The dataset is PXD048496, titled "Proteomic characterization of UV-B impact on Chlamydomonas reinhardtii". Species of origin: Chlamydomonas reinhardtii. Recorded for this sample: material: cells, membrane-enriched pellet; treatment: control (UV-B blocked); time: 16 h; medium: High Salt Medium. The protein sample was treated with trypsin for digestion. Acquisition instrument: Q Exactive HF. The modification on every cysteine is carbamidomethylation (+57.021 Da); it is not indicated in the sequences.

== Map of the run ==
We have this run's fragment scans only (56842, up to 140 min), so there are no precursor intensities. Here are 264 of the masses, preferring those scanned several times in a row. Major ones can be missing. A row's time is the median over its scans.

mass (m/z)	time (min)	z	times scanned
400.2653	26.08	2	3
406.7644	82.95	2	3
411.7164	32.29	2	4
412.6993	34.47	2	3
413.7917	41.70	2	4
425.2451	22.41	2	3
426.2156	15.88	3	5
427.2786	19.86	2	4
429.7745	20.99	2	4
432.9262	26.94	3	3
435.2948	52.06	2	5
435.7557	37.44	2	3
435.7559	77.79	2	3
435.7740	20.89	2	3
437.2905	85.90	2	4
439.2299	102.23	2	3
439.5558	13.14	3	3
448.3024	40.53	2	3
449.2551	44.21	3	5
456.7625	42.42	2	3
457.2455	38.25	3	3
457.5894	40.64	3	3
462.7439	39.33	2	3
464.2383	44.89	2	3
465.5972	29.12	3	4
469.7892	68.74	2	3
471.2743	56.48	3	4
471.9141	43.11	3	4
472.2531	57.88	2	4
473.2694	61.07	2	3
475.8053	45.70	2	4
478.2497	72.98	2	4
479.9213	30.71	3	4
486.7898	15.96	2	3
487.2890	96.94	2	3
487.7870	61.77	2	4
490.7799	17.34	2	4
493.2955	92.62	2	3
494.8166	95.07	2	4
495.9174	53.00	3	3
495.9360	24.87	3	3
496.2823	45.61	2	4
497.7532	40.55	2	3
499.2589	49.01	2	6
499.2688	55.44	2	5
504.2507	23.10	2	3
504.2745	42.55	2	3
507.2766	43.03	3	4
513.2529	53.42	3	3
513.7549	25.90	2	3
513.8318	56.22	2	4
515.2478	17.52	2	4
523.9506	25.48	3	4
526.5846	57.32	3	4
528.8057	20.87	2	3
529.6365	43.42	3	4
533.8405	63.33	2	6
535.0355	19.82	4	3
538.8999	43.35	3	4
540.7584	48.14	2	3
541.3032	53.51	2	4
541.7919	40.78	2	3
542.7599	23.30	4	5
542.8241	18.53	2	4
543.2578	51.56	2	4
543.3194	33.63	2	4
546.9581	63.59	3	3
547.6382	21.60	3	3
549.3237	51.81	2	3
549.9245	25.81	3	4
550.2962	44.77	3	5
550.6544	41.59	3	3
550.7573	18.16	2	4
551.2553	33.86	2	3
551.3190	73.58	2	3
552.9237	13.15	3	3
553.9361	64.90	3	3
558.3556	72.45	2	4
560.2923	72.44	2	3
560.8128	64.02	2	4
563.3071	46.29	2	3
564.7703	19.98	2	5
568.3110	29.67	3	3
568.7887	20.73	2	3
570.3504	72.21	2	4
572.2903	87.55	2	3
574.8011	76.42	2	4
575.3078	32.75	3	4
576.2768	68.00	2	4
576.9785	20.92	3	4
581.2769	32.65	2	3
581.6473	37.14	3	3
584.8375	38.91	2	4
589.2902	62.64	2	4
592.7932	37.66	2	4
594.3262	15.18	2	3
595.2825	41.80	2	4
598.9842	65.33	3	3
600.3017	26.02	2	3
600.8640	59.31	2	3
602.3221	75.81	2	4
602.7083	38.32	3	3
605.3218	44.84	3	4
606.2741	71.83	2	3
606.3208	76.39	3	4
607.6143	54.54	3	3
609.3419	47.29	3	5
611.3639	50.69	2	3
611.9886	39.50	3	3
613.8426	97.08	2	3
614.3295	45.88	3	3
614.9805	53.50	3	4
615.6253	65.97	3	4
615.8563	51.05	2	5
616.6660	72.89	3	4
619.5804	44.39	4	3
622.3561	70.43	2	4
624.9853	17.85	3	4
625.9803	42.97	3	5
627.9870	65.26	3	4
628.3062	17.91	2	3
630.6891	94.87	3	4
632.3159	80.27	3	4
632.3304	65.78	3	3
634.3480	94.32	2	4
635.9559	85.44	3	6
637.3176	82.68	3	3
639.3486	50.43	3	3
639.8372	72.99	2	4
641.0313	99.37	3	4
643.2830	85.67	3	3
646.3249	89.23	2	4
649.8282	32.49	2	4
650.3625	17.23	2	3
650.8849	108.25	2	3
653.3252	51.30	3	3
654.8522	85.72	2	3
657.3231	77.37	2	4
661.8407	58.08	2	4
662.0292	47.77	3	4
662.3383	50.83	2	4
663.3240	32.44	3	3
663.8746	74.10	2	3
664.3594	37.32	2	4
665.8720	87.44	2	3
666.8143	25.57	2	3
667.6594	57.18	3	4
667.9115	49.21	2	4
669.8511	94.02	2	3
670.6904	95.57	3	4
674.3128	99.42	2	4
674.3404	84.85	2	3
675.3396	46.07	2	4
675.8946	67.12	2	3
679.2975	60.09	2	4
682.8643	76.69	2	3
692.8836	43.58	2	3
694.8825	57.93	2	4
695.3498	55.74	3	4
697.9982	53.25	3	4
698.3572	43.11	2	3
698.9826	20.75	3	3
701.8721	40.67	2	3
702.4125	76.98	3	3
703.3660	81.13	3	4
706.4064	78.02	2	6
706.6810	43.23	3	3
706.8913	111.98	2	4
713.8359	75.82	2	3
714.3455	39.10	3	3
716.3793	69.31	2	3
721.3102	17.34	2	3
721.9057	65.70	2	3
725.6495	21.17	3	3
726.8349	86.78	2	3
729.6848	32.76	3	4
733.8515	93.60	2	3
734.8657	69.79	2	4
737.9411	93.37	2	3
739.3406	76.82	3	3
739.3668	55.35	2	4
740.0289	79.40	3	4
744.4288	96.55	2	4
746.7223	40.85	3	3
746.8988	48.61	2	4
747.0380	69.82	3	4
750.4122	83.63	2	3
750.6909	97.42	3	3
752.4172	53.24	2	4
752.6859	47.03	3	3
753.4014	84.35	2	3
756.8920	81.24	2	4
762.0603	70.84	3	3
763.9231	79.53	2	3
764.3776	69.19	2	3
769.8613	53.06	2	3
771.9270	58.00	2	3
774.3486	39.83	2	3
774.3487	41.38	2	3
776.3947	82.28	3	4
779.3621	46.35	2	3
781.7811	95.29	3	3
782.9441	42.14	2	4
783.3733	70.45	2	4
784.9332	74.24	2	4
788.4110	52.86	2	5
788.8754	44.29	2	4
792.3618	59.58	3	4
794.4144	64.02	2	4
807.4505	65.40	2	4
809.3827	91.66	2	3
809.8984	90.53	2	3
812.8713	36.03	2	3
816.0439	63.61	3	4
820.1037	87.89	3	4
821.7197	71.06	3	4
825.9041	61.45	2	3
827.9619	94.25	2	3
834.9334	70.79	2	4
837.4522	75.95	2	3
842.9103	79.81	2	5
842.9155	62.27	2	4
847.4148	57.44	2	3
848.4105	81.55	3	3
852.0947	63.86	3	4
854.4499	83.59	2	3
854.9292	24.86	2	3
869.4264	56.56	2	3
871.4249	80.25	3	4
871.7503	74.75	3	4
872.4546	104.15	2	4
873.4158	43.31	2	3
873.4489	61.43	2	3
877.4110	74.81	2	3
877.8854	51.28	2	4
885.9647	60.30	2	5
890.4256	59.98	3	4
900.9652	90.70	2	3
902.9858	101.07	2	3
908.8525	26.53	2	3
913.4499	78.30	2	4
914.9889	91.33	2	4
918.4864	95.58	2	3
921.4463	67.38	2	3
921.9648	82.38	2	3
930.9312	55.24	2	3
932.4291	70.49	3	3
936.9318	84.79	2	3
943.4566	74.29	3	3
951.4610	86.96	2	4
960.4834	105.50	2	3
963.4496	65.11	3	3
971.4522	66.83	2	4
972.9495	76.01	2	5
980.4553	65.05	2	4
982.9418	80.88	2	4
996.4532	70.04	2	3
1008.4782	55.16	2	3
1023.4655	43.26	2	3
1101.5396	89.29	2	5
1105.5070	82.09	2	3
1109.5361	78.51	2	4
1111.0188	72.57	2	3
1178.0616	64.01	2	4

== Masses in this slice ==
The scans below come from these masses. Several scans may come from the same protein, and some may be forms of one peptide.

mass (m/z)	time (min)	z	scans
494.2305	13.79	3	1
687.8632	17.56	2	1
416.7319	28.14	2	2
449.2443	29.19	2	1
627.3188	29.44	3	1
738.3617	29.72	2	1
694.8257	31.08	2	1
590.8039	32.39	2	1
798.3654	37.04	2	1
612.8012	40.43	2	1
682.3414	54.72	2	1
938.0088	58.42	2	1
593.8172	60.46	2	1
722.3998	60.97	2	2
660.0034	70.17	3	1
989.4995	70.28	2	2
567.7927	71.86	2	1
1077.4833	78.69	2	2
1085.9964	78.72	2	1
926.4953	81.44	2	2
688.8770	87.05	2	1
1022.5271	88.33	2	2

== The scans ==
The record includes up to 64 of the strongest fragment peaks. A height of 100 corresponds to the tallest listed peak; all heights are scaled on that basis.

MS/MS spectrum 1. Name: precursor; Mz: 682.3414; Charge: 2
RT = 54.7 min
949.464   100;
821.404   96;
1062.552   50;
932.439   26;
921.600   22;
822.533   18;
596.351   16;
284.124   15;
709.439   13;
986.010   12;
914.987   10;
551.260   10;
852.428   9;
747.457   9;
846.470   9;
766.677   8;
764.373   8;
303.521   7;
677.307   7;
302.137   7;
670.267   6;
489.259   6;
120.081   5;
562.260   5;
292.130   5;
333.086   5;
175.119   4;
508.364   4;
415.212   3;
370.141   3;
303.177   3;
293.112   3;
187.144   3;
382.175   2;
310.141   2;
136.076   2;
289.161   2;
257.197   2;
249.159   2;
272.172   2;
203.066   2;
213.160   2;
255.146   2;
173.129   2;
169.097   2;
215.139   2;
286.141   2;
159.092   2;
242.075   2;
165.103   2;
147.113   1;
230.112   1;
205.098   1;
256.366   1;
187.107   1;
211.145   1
Assigned peaks: 120.081 = Imm-F; 159.092 = Imm-W; 169.097 = int SV-H2O; 175.119 = y1; 187.107 = int SV; 203.066 = b2; 205.098 = int GF; 213.160 = int VI; 284.124 = b3-H2O; 302.137 = b3; 303.177 = y3; 415.212 = b4; 489.259 = y4; 764.373 = y6; 821.404 = y7; 932.439 = y8-NH3; 949.464 = y8; 1062.552 = y9
Best hit: DSVIQGFQWGAR
Posterior probability: 0.99
Next best: none
Source protein: Elongation factor Tu, chloroplastic (CHLRE_17g737250v5, A8JCA8)

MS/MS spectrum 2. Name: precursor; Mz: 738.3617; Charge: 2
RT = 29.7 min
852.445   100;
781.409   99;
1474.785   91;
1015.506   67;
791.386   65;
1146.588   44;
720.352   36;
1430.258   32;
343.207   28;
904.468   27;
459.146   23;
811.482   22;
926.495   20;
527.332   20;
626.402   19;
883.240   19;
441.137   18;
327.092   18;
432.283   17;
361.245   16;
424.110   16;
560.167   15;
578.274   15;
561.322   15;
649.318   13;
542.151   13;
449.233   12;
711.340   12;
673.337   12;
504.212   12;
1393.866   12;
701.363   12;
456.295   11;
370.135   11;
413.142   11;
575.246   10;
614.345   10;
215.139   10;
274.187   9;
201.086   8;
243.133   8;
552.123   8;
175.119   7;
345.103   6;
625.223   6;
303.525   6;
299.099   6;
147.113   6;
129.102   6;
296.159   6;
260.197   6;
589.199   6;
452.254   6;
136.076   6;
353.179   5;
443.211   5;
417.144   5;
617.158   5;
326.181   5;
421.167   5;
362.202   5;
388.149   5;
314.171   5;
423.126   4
Assigned peaks: 129.102 = y1-H2O; 147.113 = y1; 215.139 = a2; 243.133 = b2; 296.159 = b3-H2O; 314.171 = b3; 362.202 = y3; 443.211 = b4; 449.233 = y4; 578.274 = y5; 649.318 = y6; 720.352 = y7; 791.386 = y8; 904.468 = y9; 1015.506 = y10-H2O
Best hit: ELAEELAAAESSQK
Posterior probability: 0.99
Next best: none
Source protein: Coenzyme Q-binding protein COQ10 START domain-containing protein (CHLRE_09g400627v5, A0A2K3DEZ2)

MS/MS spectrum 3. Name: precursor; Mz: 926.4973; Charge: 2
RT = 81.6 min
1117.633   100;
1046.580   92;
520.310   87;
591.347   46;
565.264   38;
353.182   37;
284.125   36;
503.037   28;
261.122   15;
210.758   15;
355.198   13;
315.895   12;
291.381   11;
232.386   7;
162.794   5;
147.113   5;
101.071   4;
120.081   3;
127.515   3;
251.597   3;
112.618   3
Assigned peaks: 101.071 = Imm-Q; 147.113 = y1; 261.122 = int PY; 284.125 = int PDA; 353.182 = b3; 520.310 = y4; 565.264 = b5; 591.347 = y5; 1046.580 = y9; 1117.633 = y10
Best hit: [Gln->pyro-Glu]-QLQPDAVALDVQAPYIK
Posterior probability: 0.90
Next best: none
Source protein: Uncharacterized protein (CHLRE_09g403145v5, A0A2K3DF73)

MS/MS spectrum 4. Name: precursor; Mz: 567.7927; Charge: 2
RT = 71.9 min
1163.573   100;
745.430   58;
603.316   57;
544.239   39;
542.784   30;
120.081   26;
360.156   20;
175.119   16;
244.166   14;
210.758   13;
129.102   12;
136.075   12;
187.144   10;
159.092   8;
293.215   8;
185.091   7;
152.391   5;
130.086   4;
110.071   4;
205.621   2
Assigned peaks: none made
Best hit: none found

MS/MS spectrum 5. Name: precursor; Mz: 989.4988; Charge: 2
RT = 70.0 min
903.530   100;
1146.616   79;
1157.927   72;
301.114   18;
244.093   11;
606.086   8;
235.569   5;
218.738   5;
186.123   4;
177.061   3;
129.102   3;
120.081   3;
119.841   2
Assigned peaks: 120.081 = Imm-F; 129.102 = y1-H2O; 244.093 = b2; 301.114 = b3; 903.530 = y9; 1146.616 = y11
Best hit: DQGFAEAINEPGLTFVAAK
Posterior probability: 0.60
Next best: none
Source protein: Uncharacterized protein (CHLRE_04g226850v5, A0A2K3DUQ0), if the peptide is right

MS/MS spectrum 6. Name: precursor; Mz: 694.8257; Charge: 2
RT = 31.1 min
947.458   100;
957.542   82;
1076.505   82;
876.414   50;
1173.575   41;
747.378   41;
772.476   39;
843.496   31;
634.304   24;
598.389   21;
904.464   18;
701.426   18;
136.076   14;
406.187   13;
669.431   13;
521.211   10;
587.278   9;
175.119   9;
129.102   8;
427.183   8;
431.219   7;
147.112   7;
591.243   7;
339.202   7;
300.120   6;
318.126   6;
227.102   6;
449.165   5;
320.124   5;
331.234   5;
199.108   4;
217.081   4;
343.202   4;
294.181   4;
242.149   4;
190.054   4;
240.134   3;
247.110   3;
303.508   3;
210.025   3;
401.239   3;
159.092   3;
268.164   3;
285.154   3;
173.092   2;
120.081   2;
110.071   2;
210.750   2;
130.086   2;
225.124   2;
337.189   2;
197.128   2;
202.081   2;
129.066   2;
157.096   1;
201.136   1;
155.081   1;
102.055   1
Assigned peaks: 102.055 = Imm-E; 129.066 = b2; 175.119 = y1; 199.108 = int PE-CO; 227.102 = int PE; 318.126 = y2-NH3; 406.187 = y3; 427.183 = int PEAE; 521.211 = y4; 587.278 = y10^2; 634.304 = y5; 747.378 = y6; 876.414 = y7; 947.458 = y8; 1076.505 = y9; 1173.575 = y10
Best hit: AGSPEAELLDACR
Posterior probability: 0.99
Next best: none
Source protein: coproporphyrinogen oxidase (Cpx1, Q9S7V1)

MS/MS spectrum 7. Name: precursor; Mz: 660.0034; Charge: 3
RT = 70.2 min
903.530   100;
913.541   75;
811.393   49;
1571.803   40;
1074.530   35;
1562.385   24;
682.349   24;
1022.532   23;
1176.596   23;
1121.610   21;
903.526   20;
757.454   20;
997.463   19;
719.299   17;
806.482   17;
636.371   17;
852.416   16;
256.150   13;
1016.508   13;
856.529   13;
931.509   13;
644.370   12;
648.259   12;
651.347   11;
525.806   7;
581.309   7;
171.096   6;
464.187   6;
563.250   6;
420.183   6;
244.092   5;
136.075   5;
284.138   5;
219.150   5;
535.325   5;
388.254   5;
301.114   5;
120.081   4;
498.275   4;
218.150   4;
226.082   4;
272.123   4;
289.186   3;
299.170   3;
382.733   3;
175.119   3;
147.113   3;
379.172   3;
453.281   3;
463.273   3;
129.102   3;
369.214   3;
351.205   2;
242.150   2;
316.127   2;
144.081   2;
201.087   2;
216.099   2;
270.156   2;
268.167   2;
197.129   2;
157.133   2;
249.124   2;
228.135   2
Assigned peaks: 120.081 = Imm-F; 129.102 = y1-H2O; 147.113 = y1; 216.099 = a2; 218.150 = y2; 226.082 = b2-H2O; 242.150 = int VAA; 244.092 = b2; 268.167 = y5^2; 272.123 = int AEA; 289.186 = y3; 299.170 = int AIN; 301.114 = b3; 369.214 = int PGLT; 388.254 = y4; 535.325 = y5; 636.371 = y6; 648.259 = b6; 719.299 = b7; 806.482 = y8; 903.530 = y9
Best hit: DQGFAEAINEPGLTFVAAK
Posterior probability: 0.99
Next best: none
Source protein: Uncharacterized protein (CHLRE_04g226850v5, A0A2K3DUQ0)

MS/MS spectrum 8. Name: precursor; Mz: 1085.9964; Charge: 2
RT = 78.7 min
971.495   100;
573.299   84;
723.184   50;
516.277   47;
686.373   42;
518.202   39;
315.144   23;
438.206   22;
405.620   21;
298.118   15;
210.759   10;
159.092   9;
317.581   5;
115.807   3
Assigned peaks: 159.092 = Imm-W; 315.144 = int WQ; 516.277 = y5; 518.202 = b4-NH3; 573.299 = y6; 686.373 = y7
Best hit: QGYWQFNM[Oxidation]EGLDLGPGSQK
Posterior probability: 0.60
Next best: none
Source protein: Uncharacterized protein (CHLRE_04g226850v5, A0A2K3DUQ0), if the peptide is right

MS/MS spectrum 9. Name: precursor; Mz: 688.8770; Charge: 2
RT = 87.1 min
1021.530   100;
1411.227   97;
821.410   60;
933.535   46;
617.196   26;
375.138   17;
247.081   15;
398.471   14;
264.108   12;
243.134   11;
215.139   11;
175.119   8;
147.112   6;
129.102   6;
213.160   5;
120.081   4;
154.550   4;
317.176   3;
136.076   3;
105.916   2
Assigned peaks: 175.119 = y1; 213.160 = int VL; 215.139 = a2; 243.134 = b2; 821.410 = y7; 1021.530 = y9
Best hit: ELITVLTDMVSR
Posterior probability: 0.90
Next best: none
Source protein: Tryptophan--tRNA ligase, cytoplasmic (CHLRE_12g522350v5, A8J5U1)

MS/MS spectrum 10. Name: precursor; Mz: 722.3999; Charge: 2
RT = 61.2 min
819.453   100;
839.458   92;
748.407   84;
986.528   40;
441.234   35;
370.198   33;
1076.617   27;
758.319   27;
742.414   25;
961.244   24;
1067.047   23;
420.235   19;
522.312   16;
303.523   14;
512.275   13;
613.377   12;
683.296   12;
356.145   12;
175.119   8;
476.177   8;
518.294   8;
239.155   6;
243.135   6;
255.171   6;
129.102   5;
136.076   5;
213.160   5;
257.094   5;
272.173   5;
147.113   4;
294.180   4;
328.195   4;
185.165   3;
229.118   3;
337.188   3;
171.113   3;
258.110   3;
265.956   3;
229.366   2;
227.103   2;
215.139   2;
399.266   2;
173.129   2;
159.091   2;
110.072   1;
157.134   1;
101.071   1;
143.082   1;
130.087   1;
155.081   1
Assigned peaks: 110.072 = Imm-H; 143.082 = int AA; 175.119 = y1; 227.103 = int PE; 229.118 = int LD; 255.171 = b2; 258.110 = int DAA; 370.198 = b3; 441.234 = b4; 512.275 = b5; 522.312 = y4; 748.407 = y6; 819.453 = y7; 986.528 = y9-NH3
Best hit: [Formyl]-ILDAAIAPEPIHR
Posterior probability: 0.90
Next best: none
Source protein: Elongation factor Tu, chloroplastic (CHLRE_17g737250v5, A8JCA8)

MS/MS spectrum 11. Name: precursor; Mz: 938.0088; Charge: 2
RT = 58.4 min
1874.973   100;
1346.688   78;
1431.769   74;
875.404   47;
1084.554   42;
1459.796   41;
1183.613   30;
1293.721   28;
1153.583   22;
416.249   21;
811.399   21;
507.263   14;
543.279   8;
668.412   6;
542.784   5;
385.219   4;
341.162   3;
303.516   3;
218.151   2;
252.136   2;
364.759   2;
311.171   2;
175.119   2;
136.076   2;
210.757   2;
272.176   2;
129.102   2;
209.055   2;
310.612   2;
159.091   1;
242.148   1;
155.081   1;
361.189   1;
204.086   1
Assigned peaks: 129.102 = y1-H2O; 136.076 = Imm-Y; 218.151 = y2; 242.148 = int AAV; 385.219 = b3; 416.249 = y4; 507.263 = b9^2; 542.784 = b10^2; 668.412 = b6; 811.399 = b7-NH3; 1084.554 = b10; 1183.613 = b11; 1346.688 = b12; 1431.769 = a13; 1459.796 = b13
Best hit: RLDALVCNAAVYLPTAK
Posterior probability: 0.99
Next best: none
Source protein: Protochlorophyllide reductase, chloroplastic (PORA, Q39617)

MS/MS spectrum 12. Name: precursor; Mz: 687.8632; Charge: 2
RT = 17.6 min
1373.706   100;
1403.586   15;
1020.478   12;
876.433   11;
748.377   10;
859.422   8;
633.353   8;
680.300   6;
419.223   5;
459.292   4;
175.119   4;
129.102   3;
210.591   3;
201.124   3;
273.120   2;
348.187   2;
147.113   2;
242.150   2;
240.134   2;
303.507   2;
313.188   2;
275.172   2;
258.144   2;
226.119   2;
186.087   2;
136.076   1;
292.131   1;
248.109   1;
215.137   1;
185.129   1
Assigned peaks: 129.102 = y1-H2O; 147.113 = y1; 201.124 = b2; 240.134 = b3-H2O; 258.144 = b3; 273.120 = int SGQ; 348.187 = y3; 419.223 = y4; 633.353 = y6; 748.377 = y7; 859.422 = y8-NH3; 876.433 = y8
Best hit: LSGQLQDTLASNK
Posterior probability: 0.99
Next best: none
Source protein: Antiviral helicase (CHLRE_11g482483v5, A0A2K3D8T8)

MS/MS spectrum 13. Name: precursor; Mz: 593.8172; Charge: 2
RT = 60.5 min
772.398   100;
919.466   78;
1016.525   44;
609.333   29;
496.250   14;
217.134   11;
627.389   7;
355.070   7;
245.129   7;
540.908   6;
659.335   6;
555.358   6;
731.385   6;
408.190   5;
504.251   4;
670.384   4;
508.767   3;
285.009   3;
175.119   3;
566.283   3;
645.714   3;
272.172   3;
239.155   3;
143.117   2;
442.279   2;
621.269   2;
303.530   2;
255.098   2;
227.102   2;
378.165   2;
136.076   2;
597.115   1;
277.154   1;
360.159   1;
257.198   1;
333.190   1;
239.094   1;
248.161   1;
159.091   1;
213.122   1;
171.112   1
Assigned peaks: 136.076 = Imm-Y; 143.117 = a2; 171.112 = b2; 175.119 = y1; 217.134 = int PF-CO; 245.129 = int PF; 277.154 = int YL; 333.190 = y3; 408.190 = int PFY; 496.250 = y4; 508.767 = y8^2; 609.333 = y5; 772.398 = y6; 919.466 = y7; 1016.525 = y8
Best hit: GIPFYLYTGR
Posterior probability: 0.99
Next best: none
Source protein: Tryptophan--tRNA ligase, cytoplasmic (CHLRE_12g522350v5, A8J5U1)

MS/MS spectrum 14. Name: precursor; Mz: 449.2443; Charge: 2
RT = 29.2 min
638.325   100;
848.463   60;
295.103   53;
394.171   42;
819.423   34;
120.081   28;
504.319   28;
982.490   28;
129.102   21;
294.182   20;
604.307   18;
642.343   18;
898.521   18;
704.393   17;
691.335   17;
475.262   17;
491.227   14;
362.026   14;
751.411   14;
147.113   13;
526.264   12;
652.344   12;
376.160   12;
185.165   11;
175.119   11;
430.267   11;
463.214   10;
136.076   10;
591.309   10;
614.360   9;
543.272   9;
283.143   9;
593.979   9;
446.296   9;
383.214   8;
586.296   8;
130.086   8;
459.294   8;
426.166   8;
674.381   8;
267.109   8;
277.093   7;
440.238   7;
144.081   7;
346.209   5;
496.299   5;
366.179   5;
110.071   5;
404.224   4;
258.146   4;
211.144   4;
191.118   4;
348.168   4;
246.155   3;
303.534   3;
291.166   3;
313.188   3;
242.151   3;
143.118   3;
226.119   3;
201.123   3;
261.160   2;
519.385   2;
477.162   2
Assigned peaks: 110.071 = Imm-H; 120.081 = Imm-F; 129.102 = y1-H2O; 130.086 = y1-NH3; 147.113 = y1; 267.109 = a2; 277.093 = b2-H2O; 294.182 = y2; 295.103 = b2; 366.179 = a3; 376.160 = b3-H2O; 394.171 = b3; 440.238 = parent-H2O^2; 491.227 = b4; 504.319 = y4; 586.296 = b5-H2O; 604.307 = b5
Best hit: [Formyl]-EHVPLFK
Posterior probability: 0.65
Next best: none
Source protein: Protochlorophyllide reductase, chloroplastic (PORA, Q39617), if the peptide is right

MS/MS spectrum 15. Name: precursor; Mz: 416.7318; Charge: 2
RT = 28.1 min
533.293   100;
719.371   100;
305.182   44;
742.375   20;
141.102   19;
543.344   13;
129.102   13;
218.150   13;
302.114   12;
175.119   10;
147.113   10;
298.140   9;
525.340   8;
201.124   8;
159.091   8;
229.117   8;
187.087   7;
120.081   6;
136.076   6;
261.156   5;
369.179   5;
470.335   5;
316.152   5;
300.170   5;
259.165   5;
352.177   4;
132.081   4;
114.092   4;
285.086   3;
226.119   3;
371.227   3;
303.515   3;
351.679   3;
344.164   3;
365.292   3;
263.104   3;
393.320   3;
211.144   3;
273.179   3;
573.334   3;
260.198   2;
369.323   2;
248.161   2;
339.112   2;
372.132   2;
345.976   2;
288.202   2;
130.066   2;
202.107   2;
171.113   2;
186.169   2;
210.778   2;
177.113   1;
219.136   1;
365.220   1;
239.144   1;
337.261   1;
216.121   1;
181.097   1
Assigned peaks: 129.102 = y1-H2O; 147.113 = y1; 159.091 = Imm-W; 201.124 = y2-NH3; 218.150 = y2; 229.117 = int DI; 298.140 = int DIS-H2O; 300.170 = b2; 302.114 = int WD; 305.182 = y3; 316.152 = int DIS; 351.679 = y6-NH3^2; 533.293 = y5; 719.371 = y6
Best hit: LWDISAK
Posterior probability: 0.95
Next best: none
Source protein: Protochlorophyllide reductase, chloroplastic (PORA, Q39617)

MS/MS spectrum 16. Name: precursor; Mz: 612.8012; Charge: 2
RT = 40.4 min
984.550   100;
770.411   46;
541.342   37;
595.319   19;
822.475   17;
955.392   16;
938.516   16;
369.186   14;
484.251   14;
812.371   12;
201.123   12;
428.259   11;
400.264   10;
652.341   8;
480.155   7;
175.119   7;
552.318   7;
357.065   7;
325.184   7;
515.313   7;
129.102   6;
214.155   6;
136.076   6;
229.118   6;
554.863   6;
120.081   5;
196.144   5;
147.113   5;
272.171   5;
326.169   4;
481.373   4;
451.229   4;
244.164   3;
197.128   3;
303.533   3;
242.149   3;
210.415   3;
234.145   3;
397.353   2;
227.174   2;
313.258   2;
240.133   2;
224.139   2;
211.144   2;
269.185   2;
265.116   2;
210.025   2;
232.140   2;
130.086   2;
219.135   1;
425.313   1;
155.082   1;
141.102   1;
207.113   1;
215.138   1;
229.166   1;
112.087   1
Assigned peaks: 120.081 = Imm-F; 129.102 = y1-H2O; 130.086 = y1-NH3; 147.113 = y1; 201.123 = a2; 229.118 = b2; 234.145 = y2; 595.319 = y5; 652.341 = y6; 812.371 = y7
Best hit: DIIACGFDVSK
Posterior probability: 0.80
Next best: none
Source protein: Tryptophan--tRNA ligase, cytoplasmic (CHLRE_12g522350v5, A8J5U1), if the peptide is right

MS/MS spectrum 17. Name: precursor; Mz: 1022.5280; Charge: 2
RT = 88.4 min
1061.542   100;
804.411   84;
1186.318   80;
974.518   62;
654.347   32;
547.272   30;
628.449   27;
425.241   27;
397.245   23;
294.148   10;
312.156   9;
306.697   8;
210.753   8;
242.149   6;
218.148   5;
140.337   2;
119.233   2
Assigned peaks: 218.148 = y2; 242.149 = int LQ; 294.148 = b3-H2O; 312.156 = b3; 397.245 = a4; 425.241 = b4; 547.272 = y5; 654.347 = b6; 804.411 = y8; 974.518 = y10; 1061.542 = y11
Best hit: [Gln->pyro-Glu]-QSILQTTDISGLGSLEEAAK
Posterior probability: 0.90
Next best: none
Source protein: PsbP C-terminal domain-containing protein (CHLRE_13g564050v5, A8HRE4)

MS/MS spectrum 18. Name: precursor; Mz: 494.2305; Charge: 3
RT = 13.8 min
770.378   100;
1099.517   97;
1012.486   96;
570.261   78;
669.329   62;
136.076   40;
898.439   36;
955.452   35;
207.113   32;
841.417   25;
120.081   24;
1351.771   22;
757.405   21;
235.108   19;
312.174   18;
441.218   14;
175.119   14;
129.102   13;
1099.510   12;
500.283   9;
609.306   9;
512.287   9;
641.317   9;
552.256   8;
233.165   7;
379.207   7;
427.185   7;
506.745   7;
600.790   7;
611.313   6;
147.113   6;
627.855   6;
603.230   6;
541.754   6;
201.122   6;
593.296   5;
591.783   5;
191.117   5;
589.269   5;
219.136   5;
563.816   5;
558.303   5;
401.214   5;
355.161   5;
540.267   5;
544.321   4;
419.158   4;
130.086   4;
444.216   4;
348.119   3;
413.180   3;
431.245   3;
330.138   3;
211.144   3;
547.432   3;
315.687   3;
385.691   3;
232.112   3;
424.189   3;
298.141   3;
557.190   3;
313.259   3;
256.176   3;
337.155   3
Assigned peaks: 120.081 = Imm-F; 136.076 = Imm-Y; 175.119 = y1; 201.122 = int TV; 207.113 = a2; 235.108 = b2; 312.174 = y2; 385.691 = y6^2; 424.189 = y3-NH3; 441.218 = y3; 506.745 = y10^2; 541.754 = y11-NH3^2; 552.256 = y4-H2O; 570.261 = y4; 669.329 = y5; 770.378 = y6; 841.417 = y7; 898.439 = y8; 955.452 = y9; 1012.486 = y10; 1099.510 = y11
Best hit: YAFSGGGATVEEHR
Posterior probability: 0.99
Next best: none
Source protein: Tryptophan--tRNA ligase, cytoplasmic (CHLRE_12g522350v5, A8J5U1)

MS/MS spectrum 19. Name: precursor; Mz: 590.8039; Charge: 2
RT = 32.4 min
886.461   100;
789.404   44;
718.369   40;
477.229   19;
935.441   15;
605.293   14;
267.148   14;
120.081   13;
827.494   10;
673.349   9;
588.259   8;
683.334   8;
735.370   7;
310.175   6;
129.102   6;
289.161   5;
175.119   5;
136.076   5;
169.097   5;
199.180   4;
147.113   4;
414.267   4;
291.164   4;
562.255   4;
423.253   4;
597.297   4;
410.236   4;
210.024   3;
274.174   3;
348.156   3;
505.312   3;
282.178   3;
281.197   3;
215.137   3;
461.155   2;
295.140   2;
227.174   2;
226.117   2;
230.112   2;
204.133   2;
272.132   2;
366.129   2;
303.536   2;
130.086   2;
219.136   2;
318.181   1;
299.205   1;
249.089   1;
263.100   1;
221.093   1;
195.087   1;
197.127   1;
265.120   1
Assigned peaks: 120.081 = Imm-F; 129.102 = y1-H2O; 130.086 = y1-NH3; 147.113 = y1; 169.097 = int PA; 204.133 = y2; 230.112 = y5-H2O^2; 267.148 = a2; 282.178 = int PAL; 291.164 = y3; 295.140 = b2; 410.236 = int PALQ; 477.229 = y5; 588.259 = y6-NH3; 605.293 = y6; 718.369 = y7; 789.404 = y8; 886.461 = y9
Best hit: FFPALQGESGK
Posterior probability: 0.99
Next best: none
Source protein: Tryptophan--tRNA ligase, cytoplasmic (CHLRE_12g522350v5, A8J5U1)

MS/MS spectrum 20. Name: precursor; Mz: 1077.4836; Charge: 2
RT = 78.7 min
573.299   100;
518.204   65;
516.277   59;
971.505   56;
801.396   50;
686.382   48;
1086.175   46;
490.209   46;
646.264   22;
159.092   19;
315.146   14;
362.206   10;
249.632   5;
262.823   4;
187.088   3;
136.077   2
Assigned peaks: 136.077 = Imm-Y; 159.092 = Imm-W; 315.146 = int WQ; 362.206 = y3; 490.209 = a4; 516.277 = y5; 518.204 = b4; 573.299 = y6; 646.264 = b5; 686.382 = y7; 801.396 = y8; 971.505 = y10
Best hit: [Gln->pyro-Glu]-QGYWQFNM[Oxidation]EGLDLGPGSQK
Posterior probability: 0.90
Next best: none
Source protein: Uncharacterized protein (CHLRE_04g226850v5, A0A2K3DUQ0)

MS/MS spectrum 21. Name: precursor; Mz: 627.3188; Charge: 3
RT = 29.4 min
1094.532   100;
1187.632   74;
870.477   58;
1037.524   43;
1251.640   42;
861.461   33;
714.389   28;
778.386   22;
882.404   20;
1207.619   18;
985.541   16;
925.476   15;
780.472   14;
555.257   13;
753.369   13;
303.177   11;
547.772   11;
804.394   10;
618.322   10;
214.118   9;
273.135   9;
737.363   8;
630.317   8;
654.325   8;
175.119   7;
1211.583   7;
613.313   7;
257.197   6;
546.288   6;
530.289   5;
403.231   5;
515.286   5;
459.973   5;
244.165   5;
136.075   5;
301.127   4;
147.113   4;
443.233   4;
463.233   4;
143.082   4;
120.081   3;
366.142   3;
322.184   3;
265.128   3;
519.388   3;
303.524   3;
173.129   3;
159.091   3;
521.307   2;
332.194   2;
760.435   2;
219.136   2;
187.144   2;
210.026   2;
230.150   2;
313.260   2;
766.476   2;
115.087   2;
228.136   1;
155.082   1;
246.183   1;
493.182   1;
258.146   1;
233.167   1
Assigned peaks: 159.091 = Imm-W; 175.119 = y1; 273.135 = a2; 301.127 = b2; 303.177 = y2; 547.772 = y10^2; 555.257 = y4; 654.325 = y5; 737.363 = y6-H2O; 1037.524 = y9; 1094.532 = y10; 1207.619 = y11
Best hit: NWTGTIIGPANTVHDQR
Posterior probability: 0.99
Next best: none
Source protein: Ubiquitin-conjugating enzyme E2 isoform (UBCX, Q8VZX3)

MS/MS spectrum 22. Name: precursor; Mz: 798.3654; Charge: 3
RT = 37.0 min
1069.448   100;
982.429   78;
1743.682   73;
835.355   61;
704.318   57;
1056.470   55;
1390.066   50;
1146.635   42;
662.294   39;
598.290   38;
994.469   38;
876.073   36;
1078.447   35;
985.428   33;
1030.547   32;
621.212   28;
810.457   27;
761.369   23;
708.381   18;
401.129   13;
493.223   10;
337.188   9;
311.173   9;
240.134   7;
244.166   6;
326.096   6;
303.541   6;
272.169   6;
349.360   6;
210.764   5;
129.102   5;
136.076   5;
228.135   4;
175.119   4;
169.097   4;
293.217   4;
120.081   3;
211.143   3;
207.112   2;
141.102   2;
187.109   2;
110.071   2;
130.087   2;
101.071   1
Assigned peaks: 110.071 = Imm-H; 120.081 = Imm-F; 136.076 = Imm-Y; 141.102 = int AP-CO; 169.097 = int AP; 175.119 = y1; 187.109 = int VS; 240.134 = int APA; 272.169 = y2; 493.223 = b10^2; 704.318 = y6; 835.355 = y7; 982.429 = y8; 985.428 = b10; 1056.470 = b11; 1069.448 = y9
Best hit: VAAHYSGPSDAPAVSFMSACNPR selected as M+1
Posterior probability: 0.90
Next best: none
Source protein: Elongation factor Tu, chloroplastic (CHLRE_17g737250v5, A8JCA8)

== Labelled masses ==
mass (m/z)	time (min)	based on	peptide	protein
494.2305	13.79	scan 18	YAFSGGGATVEEHR	Tryptophan--tRNA ligase, cytoplasmic (A8J5U1)
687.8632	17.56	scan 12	LSGQLQDTLASNK	Antiviral helicase (A0A2K3D8T8)
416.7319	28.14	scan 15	LWDISAK	PORA
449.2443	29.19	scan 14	[Formyl]-EHVPLFK (uncertain)	PORA, if the peptide is right
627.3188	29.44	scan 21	NWTGTIIGPANTVHDQR	UBCX
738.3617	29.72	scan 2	ELAEELAAAESSQK	Coenzyme Q-binding protein COQ10 START domain-containing protein (A0A2K3DEZ2)
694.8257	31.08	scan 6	AGSPEAELLDACR	Cpx1
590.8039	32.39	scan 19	FFPALQGESGK	Tryptophan--tRNA ligase, cytoplasmic (A8J5U1)
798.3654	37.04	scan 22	VAAHYSGPSDAPAVSFMSACNPR selected as M+1	Elongation factor Tu, chloroplastic (A8JCA8)
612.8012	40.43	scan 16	DIIACGFDVSK (uncertain)	Tryptophan--tRNA ligase, cytoplasmic (A8J5U1), if the peptide is right
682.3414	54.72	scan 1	DSVIQGFQWGAR	Elongation factor Tu, chloroplastic (A8JCA8)
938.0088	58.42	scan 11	RLDALVCNAAVYLPTAK	PORA
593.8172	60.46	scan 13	GIPFYLYTGR	Tryptophan--tRNA ligase, cytoplasmic (A8J5U1)
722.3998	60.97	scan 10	[Formyl]-ILDAAIAPEPIHR	Elongation factor Tu, chloroplastic (A8JCA8)
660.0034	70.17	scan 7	DQGFAEAINEPGLTFVAAK	Uncharacterized protein (A0A2K3DUQ0)
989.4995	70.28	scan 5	DQGFAEAINEPGLTFVAAK (uncertain)	Uncharacterized protein (A0A2K3DUQ0), if the peptide is right
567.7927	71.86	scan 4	unassigned	-
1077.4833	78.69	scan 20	[Gln->pyro-Glu]-QGYWQFNM[Oxidation]EGLDLGPGSQK	Uncharacterized protein (A0A2K3DUQ0)
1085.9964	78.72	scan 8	QGYWQFNM[Oxidation]EGLDLGPGSQK (uncertain)	Uncharacterized protein (A0A2K3DUQ0), if the peptide is right
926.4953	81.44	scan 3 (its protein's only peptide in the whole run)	[Gln->pyro-Glu]-QLQPDAVALDVQAPYIK	Uncharacterized protein (A0A2K3DF73) (rests on one peptide)
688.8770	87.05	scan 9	ELITVLTDMVSR	Tryptophan--tRNA ligase, cytoplasmic (A8J5U1)
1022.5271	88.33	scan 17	[Gln->pyro-Glu]-QSILQTTDISGLGSLEEAAK	PsbP C-terminal domain-containing protein (A8HRE4)

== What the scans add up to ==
- Scans 1, 10 and 22: 3 peptides of Elongation factor Tu, chloroplastic (CHLRE_17g737250v5, A8JCA8). These scans cover residues 466-488, 781-792 and 808-820 of its 989 residues.
- Scans 7 and 20: 2 peptides of Uncharacterized protein (CHLRE_04g226850v5, A0A2K3DUQ0). These scans cover residues 161-179 and 252-270 of its 578 residues. Scans 5 and 8 may belong here too.
- Scans 9, 13, 18 and 19: 4 peptides of Tryptophan--tRNA ligase, cytoplasmic (CHLRE_12g522350v5, A8J5U1). These scans cover residues 89-98, 273-283, 309-322 and 367-378 of its 403 residues. Scan 16 may belong here too.
- Scans 11 and 15: 2 peptides of Protochlorophyllide reductase, chloroplastic (PORA, Q39617). These scans cover residues 163-179 and 385-391 of its 397 residues. Scan 14 may belong here too.